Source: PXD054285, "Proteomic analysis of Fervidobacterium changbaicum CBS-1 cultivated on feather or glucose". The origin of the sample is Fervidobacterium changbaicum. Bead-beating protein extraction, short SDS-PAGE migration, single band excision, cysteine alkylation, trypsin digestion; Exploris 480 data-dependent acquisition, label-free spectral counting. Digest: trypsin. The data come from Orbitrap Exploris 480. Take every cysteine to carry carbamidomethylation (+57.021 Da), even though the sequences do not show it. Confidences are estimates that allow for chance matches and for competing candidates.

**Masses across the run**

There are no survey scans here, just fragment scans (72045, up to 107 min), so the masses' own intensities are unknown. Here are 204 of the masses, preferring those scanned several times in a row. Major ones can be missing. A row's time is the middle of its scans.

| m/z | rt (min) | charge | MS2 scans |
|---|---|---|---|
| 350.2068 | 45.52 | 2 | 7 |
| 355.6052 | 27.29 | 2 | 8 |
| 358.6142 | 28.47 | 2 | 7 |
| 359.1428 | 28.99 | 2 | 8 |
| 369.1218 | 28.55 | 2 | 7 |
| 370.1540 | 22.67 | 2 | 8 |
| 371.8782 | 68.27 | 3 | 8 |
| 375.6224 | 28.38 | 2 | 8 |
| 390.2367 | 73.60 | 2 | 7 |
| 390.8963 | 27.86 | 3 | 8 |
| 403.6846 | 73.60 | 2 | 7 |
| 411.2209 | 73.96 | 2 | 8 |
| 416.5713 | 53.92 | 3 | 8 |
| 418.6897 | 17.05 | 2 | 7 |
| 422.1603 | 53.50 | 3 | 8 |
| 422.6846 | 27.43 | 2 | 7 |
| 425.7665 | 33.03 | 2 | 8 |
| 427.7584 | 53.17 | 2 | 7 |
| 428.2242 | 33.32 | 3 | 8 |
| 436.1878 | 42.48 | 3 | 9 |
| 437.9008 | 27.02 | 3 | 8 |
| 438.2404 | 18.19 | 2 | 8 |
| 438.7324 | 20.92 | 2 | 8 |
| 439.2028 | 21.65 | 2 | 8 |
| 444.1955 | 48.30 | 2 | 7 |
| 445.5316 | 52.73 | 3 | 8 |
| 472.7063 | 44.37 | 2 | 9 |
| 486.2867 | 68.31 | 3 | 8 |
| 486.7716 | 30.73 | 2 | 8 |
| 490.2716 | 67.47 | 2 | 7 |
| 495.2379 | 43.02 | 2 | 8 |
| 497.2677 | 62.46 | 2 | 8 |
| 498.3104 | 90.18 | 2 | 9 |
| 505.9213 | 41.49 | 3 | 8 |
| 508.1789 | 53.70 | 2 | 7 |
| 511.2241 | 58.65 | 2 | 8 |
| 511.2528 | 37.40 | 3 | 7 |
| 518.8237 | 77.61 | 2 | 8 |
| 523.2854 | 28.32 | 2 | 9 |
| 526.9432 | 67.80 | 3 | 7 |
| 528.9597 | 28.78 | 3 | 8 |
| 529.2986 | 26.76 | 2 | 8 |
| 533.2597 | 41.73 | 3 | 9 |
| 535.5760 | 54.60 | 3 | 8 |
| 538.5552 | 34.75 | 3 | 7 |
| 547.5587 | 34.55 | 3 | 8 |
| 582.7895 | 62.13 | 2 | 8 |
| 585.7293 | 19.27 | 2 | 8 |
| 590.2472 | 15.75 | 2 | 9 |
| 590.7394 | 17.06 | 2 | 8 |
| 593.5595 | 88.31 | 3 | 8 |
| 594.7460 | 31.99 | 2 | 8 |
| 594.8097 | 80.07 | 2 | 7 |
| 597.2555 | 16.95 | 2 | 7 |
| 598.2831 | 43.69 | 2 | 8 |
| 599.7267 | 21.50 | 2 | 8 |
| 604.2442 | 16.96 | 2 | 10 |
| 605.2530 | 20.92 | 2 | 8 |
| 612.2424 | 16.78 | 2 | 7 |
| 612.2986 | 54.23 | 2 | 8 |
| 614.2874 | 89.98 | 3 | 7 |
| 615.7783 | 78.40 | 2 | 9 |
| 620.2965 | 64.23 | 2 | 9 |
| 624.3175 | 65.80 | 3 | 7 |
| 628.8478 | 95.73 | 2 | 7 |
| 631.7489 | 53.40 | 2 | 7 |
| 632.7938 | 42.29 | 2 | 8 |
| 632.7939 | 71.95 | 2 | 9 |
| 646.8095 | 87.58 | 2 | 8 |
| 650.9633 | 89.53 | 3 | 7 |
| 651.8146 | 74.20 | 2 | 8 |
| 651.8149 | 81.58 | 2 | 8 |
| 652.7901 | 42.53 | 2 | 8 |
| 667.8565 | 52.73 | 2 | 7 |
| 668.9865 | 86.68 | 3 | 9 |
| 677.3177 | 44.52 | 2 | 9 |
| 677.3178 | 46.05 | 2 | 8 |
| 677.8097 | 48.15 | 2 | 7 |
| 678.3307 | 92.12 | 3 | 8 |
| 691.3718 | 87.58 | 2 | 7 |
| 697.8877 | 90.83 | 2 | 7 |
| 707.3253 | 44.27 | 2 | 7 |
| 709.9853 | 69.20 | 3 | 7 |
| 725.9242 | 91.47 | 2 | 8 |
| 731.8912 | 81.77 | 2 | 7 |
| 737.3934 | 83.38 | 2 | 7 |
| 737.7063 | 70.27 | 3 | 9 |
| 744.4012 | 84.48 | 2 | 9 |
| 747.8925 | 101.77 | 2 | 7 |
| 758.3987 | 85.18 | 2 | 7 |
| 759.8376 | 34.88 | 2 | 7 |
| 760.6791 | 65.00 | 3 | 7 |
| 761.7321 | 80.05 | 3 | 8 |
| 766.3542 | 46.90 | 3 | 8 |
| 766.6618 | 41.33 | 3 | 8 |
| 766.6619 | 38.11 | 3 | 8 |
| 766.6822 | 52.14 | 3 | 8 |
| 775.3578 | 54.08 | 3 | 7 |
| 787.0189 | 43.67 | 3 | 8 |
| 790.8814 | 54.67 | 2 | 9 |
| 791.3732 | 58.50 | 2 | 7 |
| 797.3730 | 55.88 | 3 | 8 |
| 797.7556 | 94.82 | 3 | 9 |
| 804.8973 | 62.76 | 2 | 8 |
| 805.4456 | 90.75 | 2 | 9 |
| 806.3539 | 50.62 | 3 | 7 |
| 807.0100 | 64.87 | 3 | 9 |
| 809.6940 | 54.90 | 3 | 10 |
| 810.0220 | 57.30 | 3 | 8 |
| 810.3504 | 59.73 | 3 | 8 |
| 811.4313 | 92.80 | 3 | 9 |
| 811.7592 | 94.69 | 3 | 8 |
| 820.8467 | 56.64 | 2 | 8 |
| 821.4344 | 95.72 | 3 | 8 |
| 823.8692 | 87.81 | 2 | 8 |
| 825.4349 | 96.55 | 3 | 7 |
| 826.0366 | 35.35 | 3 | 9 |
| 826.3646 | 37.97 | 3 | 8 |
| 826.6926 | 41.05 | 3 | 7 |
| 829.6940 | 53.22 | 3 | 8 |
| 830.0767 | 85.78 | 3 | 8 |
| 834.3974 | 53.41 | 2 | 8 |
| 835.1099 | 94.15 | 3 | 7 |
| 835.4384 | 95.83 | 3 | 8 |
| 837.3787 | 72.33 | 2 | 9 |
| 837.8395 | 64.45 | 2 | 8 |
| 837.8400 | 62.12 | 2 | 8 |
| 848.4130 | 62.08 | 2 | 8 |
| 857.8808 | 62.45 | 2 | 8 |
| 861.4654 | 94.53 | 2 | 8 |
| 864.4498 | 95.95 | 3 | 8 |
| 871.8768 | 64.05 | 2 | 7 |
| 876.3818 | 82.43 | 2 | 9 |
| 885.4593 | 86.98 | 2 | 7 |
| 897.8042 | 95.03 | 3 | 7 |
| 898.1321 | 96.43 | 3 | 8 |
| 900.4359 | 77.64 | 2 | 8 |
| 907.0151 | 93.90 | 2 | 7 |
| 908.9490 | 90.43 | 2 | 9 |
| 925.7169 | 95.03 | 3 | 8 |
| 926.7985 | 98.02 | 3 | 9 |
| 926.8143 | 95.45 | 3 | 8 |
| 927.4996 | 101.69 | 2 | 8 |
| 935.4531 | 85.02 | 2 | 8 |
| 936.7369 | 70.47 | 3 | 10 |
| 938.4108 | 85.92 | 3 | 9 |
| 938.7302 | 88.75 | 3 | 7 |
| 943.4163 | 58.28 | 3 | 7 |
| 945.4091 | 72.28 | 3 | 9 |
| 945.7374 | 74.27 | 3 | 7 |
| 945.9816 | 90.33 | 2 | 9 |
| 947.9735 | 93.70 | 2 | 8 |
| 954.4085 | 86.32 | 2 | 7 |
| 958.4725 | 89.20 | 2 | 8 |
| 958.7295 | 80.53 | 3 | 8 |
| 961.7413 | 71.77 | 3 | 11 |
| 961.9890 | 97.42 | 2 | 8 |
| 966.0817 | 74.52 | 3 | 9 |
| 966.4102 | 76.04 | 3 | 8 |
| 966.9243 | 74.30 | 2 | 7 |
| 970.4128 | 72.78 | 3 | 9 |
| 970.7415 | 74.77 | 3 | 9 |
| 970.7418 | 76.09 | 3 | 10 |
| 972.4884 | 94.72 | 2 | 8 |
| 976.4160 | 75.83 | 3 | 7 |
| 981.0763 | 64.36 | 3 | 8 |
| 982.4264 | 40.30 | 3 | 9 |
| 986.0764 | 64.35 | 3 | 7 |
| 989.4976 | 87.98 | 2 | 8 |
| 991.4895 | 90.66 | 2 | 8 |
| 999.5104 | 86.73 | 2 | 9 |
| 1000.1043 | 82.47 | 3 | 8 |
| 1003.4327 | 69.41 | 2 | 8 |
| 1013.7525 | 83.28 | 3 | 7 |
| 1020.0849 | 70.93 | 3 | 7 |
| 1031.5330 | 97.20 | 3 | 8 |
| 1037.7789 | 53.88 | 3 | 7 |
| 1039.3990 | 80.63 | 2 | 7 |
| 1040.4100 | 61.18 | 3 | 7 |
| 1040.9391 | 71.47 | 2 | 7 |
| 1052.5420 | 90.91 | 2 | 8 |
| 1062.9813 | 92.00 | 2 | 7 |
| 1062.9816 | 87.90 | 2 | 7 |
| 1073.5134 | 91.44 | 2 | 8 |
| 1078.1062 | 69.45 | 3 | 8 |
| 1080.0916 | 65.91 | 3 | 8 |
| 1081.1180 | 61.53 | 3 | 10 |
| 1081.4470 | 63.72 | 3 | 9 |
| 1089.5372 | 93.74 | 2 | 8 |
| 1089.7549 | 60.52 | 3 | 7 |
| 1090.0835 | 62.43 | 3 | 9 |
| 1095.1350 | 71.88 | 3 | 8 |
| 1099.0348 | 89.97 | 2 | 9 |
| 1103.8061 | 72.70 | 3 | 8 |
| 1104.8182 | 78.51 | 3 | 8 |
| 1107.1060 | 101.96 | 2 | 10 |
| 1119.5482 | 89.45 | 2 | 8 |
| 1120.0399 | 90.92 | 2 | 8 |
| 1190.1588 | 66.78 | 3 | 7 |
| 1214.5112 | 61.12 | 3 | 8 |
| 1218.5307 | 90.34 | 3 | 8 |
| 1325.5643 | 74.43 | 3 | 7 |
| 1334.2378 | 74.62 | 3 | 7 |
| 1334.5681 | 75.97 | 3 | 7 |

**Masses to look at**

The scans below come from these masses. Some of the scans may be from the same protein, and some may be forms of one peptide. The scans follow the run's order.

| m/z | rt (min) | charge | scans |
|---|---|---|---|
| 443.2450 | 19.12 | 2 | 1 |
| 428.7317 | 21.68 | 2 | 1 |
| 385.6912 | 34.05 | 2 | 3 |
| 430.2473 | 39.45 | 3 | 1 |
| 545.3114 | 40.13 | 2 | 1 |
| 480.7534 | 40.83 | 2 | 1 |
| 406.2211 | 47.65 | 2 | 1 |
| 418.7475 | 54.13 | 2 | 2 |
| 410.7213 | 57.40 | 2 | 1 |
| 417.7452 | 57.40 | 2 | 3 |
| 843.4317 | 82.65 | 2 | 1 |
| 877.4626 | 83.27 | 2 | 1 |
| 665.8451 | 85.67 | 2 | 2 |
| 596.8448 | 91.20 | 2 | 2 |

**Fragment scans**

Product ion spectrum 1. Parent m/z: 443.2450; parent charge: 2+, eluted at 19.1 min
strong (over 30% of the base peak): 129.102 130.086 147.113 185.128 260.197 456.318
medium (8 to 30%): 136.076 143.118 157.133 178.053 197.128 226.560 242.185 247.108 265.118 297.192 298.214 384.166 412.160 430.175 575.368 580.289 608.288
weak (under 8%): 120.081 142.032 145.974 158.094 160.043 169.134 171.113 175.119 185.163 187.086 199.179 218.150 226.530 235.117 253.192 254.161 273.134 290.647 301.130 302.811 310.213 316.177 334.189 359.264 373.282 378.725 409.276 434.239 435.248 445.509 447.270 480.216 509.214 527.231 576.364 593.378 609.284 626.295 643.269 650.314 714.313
Ions assigned:
- y1 +K, 147.113
- y2 +I, 260.197
- y3 +V, 359.264
- y4 +P, 456.318
- y5 +H, 593.378
- y5++, 297.192
- y6++ +Y, 378.725
- b3 +EYH, 430.175
- b4 +P, 527.231
- b5 +V, 626.295
- y1-H2O, 129.102
- y1-NH3, 130.086
- y2-H2O, 242.185
- b3-H2O, 412.160
- b4-H2O, 509.214
- b5-H2O, 608.288
- a2, 265.118
- parent-H2O++, 434.239
- internal-PV-CO, 169.134
- internal-PV, 197.128
- internal-HP, 235.117
- internal-YH-CO, 273.134
- internal-YH, 301.130
- internal-PVI, 310.213
- internal-HPV, 334.189
- internal-HPVI, 447.270
- immonium Y, 136.076
Call: EYHPVIK
Conf.: confident

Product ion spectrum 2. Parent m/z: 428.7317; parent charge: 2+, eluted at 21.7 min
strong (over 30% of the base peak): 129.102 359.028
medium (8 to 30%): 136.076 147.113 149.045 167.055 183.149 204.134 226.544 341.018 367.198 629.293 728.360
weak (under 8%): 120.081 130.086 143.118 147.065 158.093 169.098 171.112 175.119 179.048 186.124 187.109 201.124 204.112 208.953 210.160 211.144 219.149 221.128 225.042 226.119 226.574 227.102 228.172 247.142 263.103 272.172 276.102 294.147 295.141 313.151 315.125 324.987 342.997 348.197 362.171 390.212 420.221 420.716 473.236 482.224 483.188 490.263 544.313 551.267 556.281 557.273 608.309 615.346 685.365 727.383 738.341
Ions assigned:
- y1 +K, 147.113
- y2 +G, 204.134
- y3 +Y, 367.198
- y4 +D, 482.224
- y5 +F, 629.293
- y6 +V, 728.360
- b2 +KV, 228.172
- b4 +FD, 490.263
- y1-H2O, 129.102
- y1-NH3, 130.086
- y2-H2O, 186.124
- y2-NH3, 187.109
- b2-H2O, 210.160
- b2-NH3, 211.144
- b4-NH3, 473.236
- parent-NH3++, 420.221
- internal-VFD, 362.171
- internal-FDYG, 483.188
- immonium F, 120.081
- immonium Y, 136.076
Call: KVFDYGK
Conf.: confident

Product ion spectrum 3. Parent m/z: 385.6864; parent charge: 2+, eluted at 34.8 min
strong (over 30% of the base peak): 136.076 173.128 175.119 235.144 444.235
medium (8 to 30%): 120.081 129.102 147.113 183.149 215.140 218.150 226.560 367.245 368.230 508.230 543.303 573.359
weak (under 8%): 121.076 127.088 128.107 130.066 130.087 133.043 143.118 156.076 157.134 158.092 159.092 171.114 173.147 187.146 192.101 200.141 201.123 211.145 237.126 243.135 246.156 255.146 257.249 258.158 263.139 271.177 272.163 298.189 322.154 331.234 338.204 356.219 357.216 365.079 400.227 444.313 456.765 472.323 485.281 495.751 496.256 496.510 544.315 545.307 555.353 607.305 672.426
Ions assigned: -
Call: unknown

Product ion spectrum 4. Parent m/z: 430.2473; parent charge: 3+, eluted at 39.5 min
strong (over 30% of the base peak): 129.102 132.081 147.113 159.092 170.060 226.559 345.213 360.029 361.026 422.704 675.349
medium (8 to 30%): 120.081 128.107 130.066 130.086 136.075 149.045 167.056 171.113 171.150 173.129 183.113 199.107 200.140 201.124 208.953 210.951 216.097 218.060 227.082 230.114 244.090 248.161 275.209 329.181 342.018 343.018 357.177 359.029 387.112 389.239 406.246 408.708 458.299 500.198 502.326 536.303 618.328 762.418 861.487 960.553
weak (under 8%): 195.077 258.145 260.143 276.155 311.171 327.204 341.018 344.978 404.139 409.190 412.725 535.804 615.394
Ions assigned:
- y1 +K, 147.113
- y2 +K, 275.209
- y3 +M, 406.246
- y6 +NEI, 762.418
- y7 +V, 861.487
- y8 +V, 960.553
- b2 +VT, 201.124
- b3 +Q, 329.181
- y1-H2O, 129.102
- y1-NH3, 130.086
- y9-H2O++, 535.804
- b2-H2O, 183.113
- b3-H2O, 311.171
- a2, 173.129
- y9-H2O++ 13C, 536.303
Call: VTQVVNEIMKK
Conf.: confident

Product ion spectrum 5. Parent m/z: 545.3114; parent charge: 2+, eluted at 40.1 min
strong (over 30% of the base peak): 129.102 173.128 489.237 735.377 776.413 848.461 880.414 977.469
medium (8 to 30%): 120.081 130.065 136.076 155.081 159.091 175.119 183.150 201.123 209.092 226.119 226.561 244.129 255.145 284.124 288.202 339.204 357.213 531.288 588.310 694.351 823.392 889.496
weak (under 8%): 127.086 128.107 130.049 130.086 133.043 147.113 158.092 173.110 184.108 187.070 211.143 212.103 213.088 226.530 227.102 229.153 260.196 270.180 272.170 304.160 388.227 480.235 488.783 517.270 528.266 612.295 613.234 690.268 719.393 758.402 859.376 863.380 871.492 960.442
Ions assigned:
- y1 +K, 147.113
- y2 +I, 260.196
- y6, 719.393
- y7 +G, 776.413
- y8 +I, 889.496
- b2 +SI, 201.123
- y1-H2O, 129.102
- y1-NH3, 130.086
- y7-H2O, 758.402
- y8-H2O, 871.492
- a2, 173.128
Call: SIIGTEQTIK
Conf.: fairly confident
Probable second peptide in the scan: IPGEYNELR, charge 2, m/z 545.78; its peaks: y1 175.119, b2 211.143, y2 288.202, y4 531.288, y5 694.351, y6 823.392, y7 880.414, y8 977.469

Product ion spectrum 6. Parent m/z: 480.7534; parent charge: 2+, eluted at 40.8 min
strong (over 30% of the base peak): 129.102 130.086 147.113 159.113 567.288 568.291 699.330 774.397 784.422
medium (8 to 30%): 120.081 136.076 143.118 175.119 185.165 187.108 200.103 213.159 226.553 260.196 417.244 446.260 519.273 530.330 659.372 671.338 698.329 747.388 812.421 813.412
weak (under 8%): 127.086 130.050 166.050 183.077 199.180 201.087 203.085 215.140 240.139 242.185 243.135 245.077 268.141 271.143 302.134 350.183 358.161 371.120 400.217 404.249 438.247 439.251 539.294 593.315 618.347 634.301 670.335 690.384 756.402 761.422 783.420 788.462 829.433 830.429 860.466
Ions assigned:
- y1 +R, 175.119
- y3 +IE, 417.244
- y4 +I, 530.330
- y5 +E, 659.372
- y6 +D, 774.397
- b2 +SV, 187.108
- b3 +D, 302.134
- y3-NH3, 400.217
- a2, 159.113
- internal-DEI, 358.161
Call: SVDEIIER
Conf.: confident

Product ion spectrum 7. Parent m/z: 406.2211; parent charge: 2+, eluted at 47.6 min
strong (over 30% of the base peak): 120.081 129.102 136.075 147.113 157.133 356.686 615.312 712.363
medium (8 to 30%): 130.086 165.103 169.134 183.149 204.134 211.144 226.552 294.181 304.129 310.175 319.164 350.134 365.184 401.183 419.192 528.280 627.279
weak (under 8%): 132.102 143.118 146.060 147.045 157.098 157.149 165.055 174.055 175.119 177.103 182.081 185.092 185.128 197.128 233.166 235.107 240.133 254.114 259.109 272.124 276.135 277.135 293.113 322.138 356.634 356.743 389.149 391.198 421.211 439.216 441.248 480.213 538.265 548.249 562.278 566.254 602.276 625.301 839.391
Ions assigned:
- y1 +K, 147.113
- y2 +F, 294.181
- y3 +F, 441.248
- y4 +S, 528.280
- y5 +S, 615.312
- y6 +P, 712.363
- y6++, 356.686
- b2 +VP, 197.128
- y1-H2O, 129.102
- y1-NH3, 130.086
- a2, 169.134
- internal-PS-CO, 157.098
- internal-PS, 185.092
- internal-SF, 235.107
- internal-PSS-H2O, 254.114
- internal-PSS, 272.124
- internal-SSF-H2O, 304.129
- internal-SSF, 322.138
- internal-PSSF, 419.192
- immonium F, 120.081
Call: VPSSFFK
Conf.: confident

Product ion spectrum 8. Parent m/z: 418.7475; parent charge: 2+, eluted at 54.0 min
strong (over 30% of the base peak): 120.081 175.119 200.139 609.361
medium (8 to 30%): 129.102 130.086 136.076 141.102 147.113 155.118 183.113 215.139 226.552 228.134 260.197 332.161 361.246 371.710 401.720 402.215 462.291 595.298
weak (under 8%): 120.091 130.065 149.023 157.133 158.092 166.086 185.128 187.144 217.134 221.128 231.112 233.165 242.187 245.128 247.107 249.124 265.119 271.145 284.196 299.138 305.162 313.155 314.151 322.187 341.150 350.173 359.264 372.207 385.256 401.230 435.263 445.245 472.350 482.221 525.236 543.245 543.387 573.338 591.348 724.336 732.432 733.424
Ions assigned:
- y1 +K, 147.113
- y2 +I, 260.197
- y3 +T, 361.246
- y4 +T, 462.291
- y5 +F, 609.361
- b2 +NI, 228.134
- y1-H2O, 129.102
- y1-NH3, 130.086
- y2-H2O, 242.187
- y5-H2O, 591.348
- a2, 200.139
- internal-TI-CO, 187.144
- internal-TI, 215.139
- internal-FT-CO, 221.128
- internal-FT-H2O, 231.112
- internal-FT, 249.124
- internal-FTT-H2O, 332.161
- internal-FTT, 350.173
- immonium F, 120.081
Call: NIFTTIK
Conf.: confident

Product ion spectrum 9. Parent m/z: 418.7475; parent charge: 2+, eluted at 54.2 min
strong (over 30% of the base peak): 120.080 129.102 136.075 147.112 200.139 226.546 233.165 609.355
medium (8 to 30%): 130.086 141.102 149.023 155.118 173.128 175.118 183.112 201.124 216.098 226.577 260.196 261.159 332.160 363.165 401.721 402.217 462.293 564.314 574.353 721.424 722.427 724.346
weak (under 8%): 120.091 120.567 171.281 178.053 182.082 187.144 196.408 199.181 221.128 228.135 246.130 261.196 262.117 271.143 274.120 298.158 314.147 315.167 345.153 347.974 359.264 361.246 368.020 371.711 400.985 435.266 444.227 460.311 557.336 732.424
Same precursor as scan 8 and at about the same time. Recurring here: that scan's b2, y1, y2, y3, y4 and y5.
Ions assigned:
- y1 +K, 147.112
- y2 +I, 260.196
- y3 +T, 361.246
- y4 +T, 462.293
- y5 +F, 609.355
- b2 +NI, 228.135
- y1-H2O, 129.102
- y1-NH3, 130.086
- a2, 200.139
- immonium F, 120.080
Call: NIFTTIK
Conf.: fairly confident

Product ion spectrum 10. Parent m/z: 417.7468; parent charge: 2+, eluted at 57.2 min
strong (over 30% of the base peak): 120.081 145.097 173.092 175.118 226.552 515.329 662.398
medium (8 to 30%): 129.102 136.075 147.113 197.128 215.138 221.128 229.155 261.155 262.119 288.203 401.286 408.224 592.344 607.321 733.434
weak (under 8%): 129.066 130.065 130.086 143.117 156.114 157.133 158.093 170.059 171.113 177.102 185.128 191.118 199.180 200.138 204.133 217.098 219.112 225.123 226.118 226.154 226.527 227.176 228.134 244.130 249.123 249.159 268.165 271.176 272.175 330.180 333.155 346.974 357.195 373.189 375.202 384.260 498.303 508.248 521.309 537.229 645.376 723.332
Ions assigned:
- y1 +R, 175.118
- y2 +L, 288.203
- y3 +I, 401.286
- y4 +N, 515.329
- y5 +F, 662.398
- y6 +A, 733.434
- b2 +TA, 173.092
- y1-NH3, 158.093
- y2-NH3, 271.176
- y3-NH3, 384.260
- y4-NH3, 498.303
- y5-NH3, 645.376
- a2, 145.097
- internal-AF-CO, 191.118
- internal-IL-CO, 199.180
- internal-NI-CO, 200.138
- internal-AF, 219.112
- internal-IL, 227.176
- internal-NI, 228.134
- internal-FN, 262.119
- internal-AFN, 333.155
- internal-FNI, 375.202
- immonium F, 120.081
Call: TAFNILR
Conf.: confident

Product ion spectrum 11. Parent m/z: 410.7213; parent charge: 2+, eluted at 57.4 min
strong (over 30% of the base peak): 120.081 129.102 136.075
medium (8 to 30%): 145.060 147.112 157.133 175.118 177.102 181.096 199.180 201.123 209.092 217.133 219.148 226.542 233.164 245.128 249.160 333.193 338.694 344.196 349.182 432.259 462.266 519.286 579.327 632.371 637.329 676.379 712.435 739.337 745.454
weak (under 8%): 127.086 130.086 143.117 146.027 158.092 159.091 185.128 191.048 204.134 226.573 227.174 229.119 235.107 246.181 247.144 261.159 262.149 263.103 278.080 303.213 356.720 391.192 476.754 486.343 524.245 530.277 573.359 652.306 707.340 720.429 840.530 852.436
Ions assigned:
- y1 +K, 147.112
- y2 +W, 333.193
- y3 +V, 432.259
- y4 +F, 579.327
- y5 +P, 676.379
- y5++, 338.694
- b2 +GS, 145.060
- y1-H2O, 129.102
- y1-NH3, 130.086
- internal-PFV, 344.196
- internal-PFVW, 530.277
- immonium F, 120.081
- immonium W, 159.091
Call: GSPFVWK
Conf.: confident

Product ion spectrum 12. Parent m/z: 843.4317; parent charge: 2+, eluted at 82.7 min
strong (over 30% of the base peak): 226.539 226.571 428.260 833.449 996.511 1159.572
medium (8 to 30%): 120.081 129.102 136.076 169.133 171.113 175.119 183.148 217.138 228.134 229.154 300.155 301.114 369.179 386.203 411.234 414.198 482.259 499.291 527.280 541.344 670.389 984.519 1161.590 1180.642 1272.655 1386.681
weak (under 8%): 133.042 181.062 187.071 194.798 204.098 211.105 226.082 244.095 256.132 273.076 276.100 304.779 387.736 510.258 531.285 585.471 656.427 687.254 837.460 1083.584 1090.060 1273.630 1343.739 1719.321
Ions assigned:
- y1 +R, 175.119
- y4 +PGV, 428.260
- y5 +I, 541.344
- y6 +E, 670.389
- y7 +Y, 833.449
- y8 +Y, 996.511
- y9 +Y, 1159.572
- y10 +I, 1272.655
- b2 +LG, 171.113
- b3 +E, 300.155
- b4 +N, 414.198
- b5 +I, 527.280
- y4-NH3, 411.234
- b5-NH3, 510.258
- a4, 386.203
- internal-GE, 187.071
- internal-NI, 228.134
- internal-GEN, 301.114
- immonium Y, 136.076
Call: LGENIYYYEIPGVR
Conf.: confident

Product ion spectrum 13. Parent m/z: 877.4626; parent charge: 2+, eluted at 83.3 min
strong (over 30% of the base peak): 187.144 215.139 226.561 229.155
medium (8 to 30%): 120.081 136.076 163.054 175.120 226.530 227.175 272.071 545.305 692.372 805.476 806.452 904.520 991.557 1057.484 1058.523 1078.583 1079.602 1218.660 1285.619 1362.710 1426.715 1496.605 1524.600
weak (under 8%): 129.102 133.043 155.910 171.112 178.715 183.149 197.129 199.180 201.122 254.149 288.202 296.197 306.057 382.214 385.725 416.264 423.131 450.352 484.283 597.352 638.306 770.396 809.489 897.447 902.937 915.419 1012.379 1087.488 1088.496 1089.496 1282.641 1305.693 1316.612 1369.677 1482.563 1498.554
Ions assigned:
- y1 +R, 175.120
- y2 +I, 288.202
- y3 +Q, 416.264
- y4 +E, 545.305
- y5 +F, 692.372
- y7 +VL, 904.520
- y8 +S, 991.557
- y9 +S, 1078.583
- y11 +GM[Oxidation], 1282.641
- y12 +S, 1369.677
- y13 +G, 1426.715
- y14++ +L, 770.396
- b2 +TL, 215.139
- b2-H2O, 197.129
- a2, 187.144
- immonium F, 120.081
Call: TLLGSGM[Oxidation]SSVLFEQIR
Conf.: confident

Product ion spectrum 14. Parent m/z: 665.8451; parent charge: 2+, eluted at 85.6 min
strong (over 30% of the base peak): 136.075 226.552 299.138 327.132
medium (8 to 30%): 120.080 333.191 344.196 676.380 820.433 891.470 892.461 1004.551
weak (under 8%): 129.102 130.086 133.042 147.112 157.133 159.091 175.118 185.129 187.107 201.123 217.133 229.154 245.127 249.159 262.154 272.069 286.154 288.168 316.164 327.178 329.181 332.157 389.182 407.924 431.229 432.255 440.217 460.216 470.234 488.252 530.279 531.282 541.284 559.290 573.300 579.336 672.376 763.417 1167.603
Compared with scan 11, this peptide measures about 510.25 Da heavier. Recurring here: that scan's y1, y2, y3, y4 and y5.
Ions assigned:
- y1 +K, 147.112
- y2 +W, 333.191
- y3 +V, 432.255
- y4 +F, 579.336
- y5 +P, 676.380
- y6 +S, 763.417
- y7 +G, 820.433
- y8 +A, 891.470
- y9 +L, 1004.551
- y10 +Y, 1167.603
- b2 +YY, 327.132
- b3 +L, 440.217
- y1-H2O, 129.102
- y1-NH3, 130.086
- y2-NH3, 316.164
- a2, 299.138
- internal-LA-CO, 157.133
- internal-LA, 185.129
- internal-PF-CO, 217.133
- internal-PF, 245.127
- internal-VW, 286.154
- internal-LAGS, 329.181
- internal-SPF, 332.157
- internal-PFV, 344.196
- internal-GSPF, 389.182
- internal-SPFV, 431.229
- immonium F, 120.080
- immonium Y, 136.075
- immonium W, 159.091
Call: YYLAGSPFVWK
Conf.: confident

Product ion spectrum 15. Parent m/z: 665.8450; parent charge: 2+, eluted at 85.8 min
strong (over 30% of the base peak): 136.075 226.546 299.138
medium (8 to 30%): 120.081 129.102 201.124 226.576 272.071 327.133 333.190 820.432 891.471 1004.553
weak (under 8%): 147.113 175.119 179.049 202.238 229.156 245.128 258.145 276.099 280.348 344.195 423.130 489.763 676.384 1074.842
The same precursor as scan 14 and at about the same time. The peaks in common include scan 14's b2, y1, y2, y5, y7, y8 and y9.
Ions assigned:
- y1 +K, 147.113
- y2 +W, 333.190
- y5 +PFV, 676.384
- y7 +GS, 820.432
- y8 +A, 891.471
- y9 +L, 1004.553
- b2 +YY, 327.133
- y1-H2O, 129.102
- a2, 299.138
- internal-PF, 245.128
- internal-PFV, 344.195
- immonium F, 120.081
- immonium Y, 136.075
Call: YYLAGSPFVWK
Conf.: confident

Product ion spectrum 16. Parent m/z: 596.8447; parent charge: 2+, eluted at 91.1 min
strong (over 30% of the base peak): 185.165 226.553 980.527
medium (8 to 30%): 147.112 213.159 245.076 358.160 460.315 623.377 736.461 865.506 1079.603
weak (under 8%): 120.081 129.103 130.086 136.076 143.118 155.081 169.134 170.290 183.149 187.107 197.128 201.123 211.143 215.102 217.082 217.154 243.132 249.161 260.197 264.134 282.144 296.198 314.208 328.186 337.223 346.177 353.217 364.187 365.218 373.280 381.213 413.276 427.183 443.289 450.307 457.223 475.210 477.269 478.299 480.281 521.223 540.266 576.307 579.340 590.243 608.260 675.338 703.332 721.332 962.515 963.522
Ions assigned:
- y1 +K, 147.112
- y2 +L, 260.197
- y3 +L, 373.280
- y4 +S, 460.315
- y5 +Y, 623.377
- y6 +L, 736.461
- y7 +E, 865.506
- y8 +D, 980.527
- y9 +V, 1079.603
- b2 +LV, 213.159
- b3 +D, 328.186
- b4 +E, 457.223
- y1-H2O, 129.103
- y1-NH3, 130.086
- y4-NH3, 443.289
- y8-H2O, 962.515
- a2, 185.165
- internal-VD-CO, 187.107
- internal-SL, 201.123
- internal-VD, 215.102
- internal-DE-CO, 217.082
- internal-EL, 243.132
- internal-DE, 245.076
- internal-SLL-H2O, 296.198
- internal-SLL, 314.208
- internal-LYS-H2O, 346.177
- internal-DEL, 358.160
- internal-LYS, 364.187
- internal-LYSL, 477.269
- internal-DELY, 521.223
- immonium Y, 136.076
Call: LVDELYSLLK
Conf.: confident

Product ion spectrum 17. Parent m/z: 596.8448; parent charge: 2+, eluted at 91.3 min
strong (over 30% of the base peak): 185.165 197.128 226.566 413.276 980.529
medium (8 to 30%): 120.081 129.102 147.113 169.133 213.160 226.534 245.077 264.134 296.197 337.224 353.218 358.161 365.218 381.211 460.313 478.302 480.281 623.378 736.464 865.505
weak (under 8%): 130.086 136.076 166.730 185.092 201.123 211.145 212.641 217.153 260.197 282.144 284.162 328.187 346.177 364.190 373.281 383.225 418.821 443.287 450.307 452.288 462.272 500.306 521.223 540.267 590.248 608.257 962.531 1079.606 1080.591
The same precursor as scan 16 and at about the same time. The peaks in common include that scan's y2, y3, y4, y5, y6, y7, y8 and y9.
Ions assigned:
- y1 +K, 147.113
- y2 +L, 260.197
- y3 +L, 373.281
- y4 +S, 460.313
- y5 +Y, 623.378
- y6 +L, 736.464
- y7 +E, 865.505
- y8 +D, 980.529
- y9 +V, 1079.606
- b2 +LV, 213.160
- b3 +D, 328.187
- y1-H2O, 129.102
- y1-NH3, 130.086
- y4-NH3, 443.287
- a2, 185.165
- internal-SL, 201.123
- internal-DE, 245.077
- internal-LYS-H2O, 346.177
- internal-DEL, 358.161
- internal-LYS, 364.190
- internal-DELY, 521.223
- immonium Y, 136.076
Call: LVDELYSLLK
Conf.: confident

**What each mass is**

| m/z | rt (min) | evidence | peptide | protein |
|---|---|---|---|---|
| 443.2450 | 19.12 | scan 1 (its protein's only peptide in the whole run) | EYHPVIK | Diacylglycerol kinase (A0ABX5QQU3) (rests on one peptide) |
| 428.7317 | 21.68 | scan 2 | KVFDYGK | Insulinase family protein (A0ABX5QTM4) |
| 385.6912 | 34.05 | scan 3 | unassigned | - |
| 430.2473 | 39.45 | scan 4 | VTQVVNEIMKK | RND transporter (A0ABX5QPI9) |
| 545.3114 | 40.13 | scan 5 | SIIGTEQTIK | Insulinase family protein (A0ABX5QTM4) |
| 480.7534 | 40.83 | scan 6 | SVDEIIER | Insulinase family protein (A0ABX5QTM4) |
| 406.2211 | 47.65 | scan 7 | VPSSFFK | Insulinase family protein (A0ABX5QTM4) |
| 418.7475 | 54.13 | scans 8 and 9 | NIFTTIK | RND transporter (A0ABX5QPI9) |
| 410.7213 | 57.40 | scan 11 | GSPFVWK | RND transporter (A0ABX5QPI9) |
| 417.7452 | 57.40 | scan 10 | TAFNILR | Insulinase family protein (A0ABX5QTM4) |
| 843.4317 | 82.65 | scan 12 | LGENIYYYEIPGVR | Insulinase family protein (A0ABX5QTM4) |
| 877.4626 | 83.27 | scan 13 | TLLGSGM[Oxidation]SSVLFEQIR | Insulinase family protein (A0ABX5QTM4) |
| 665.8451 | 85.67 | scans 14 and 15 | YYLAGSPFVWK | RND transporter (A0ABX5QPI9) |
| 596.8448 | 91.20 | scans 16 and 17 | LVDELYSLLK | Insulinase family protein (A0ABX5QTM4) |

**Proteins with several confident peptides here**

- Scans 2, 5, 6, 7, 10, 12, 13, 16 and 17: 8 peptides of Insulinase family protein (CBS1_09095, A0ABX5QTM4). These scans cover residues 4-17, 85-98, 149-158, 252-267, 303-312, 319-325 and 358-365 of its 406 residues.
- Scans 4, 8, 9, 11, 14 and 15: 4 peptides of RND transporter (CBS1_00335, A0ABX5QPI9). These scans cover residues 498-508, 513-523 and 614-620 of its 693 residues.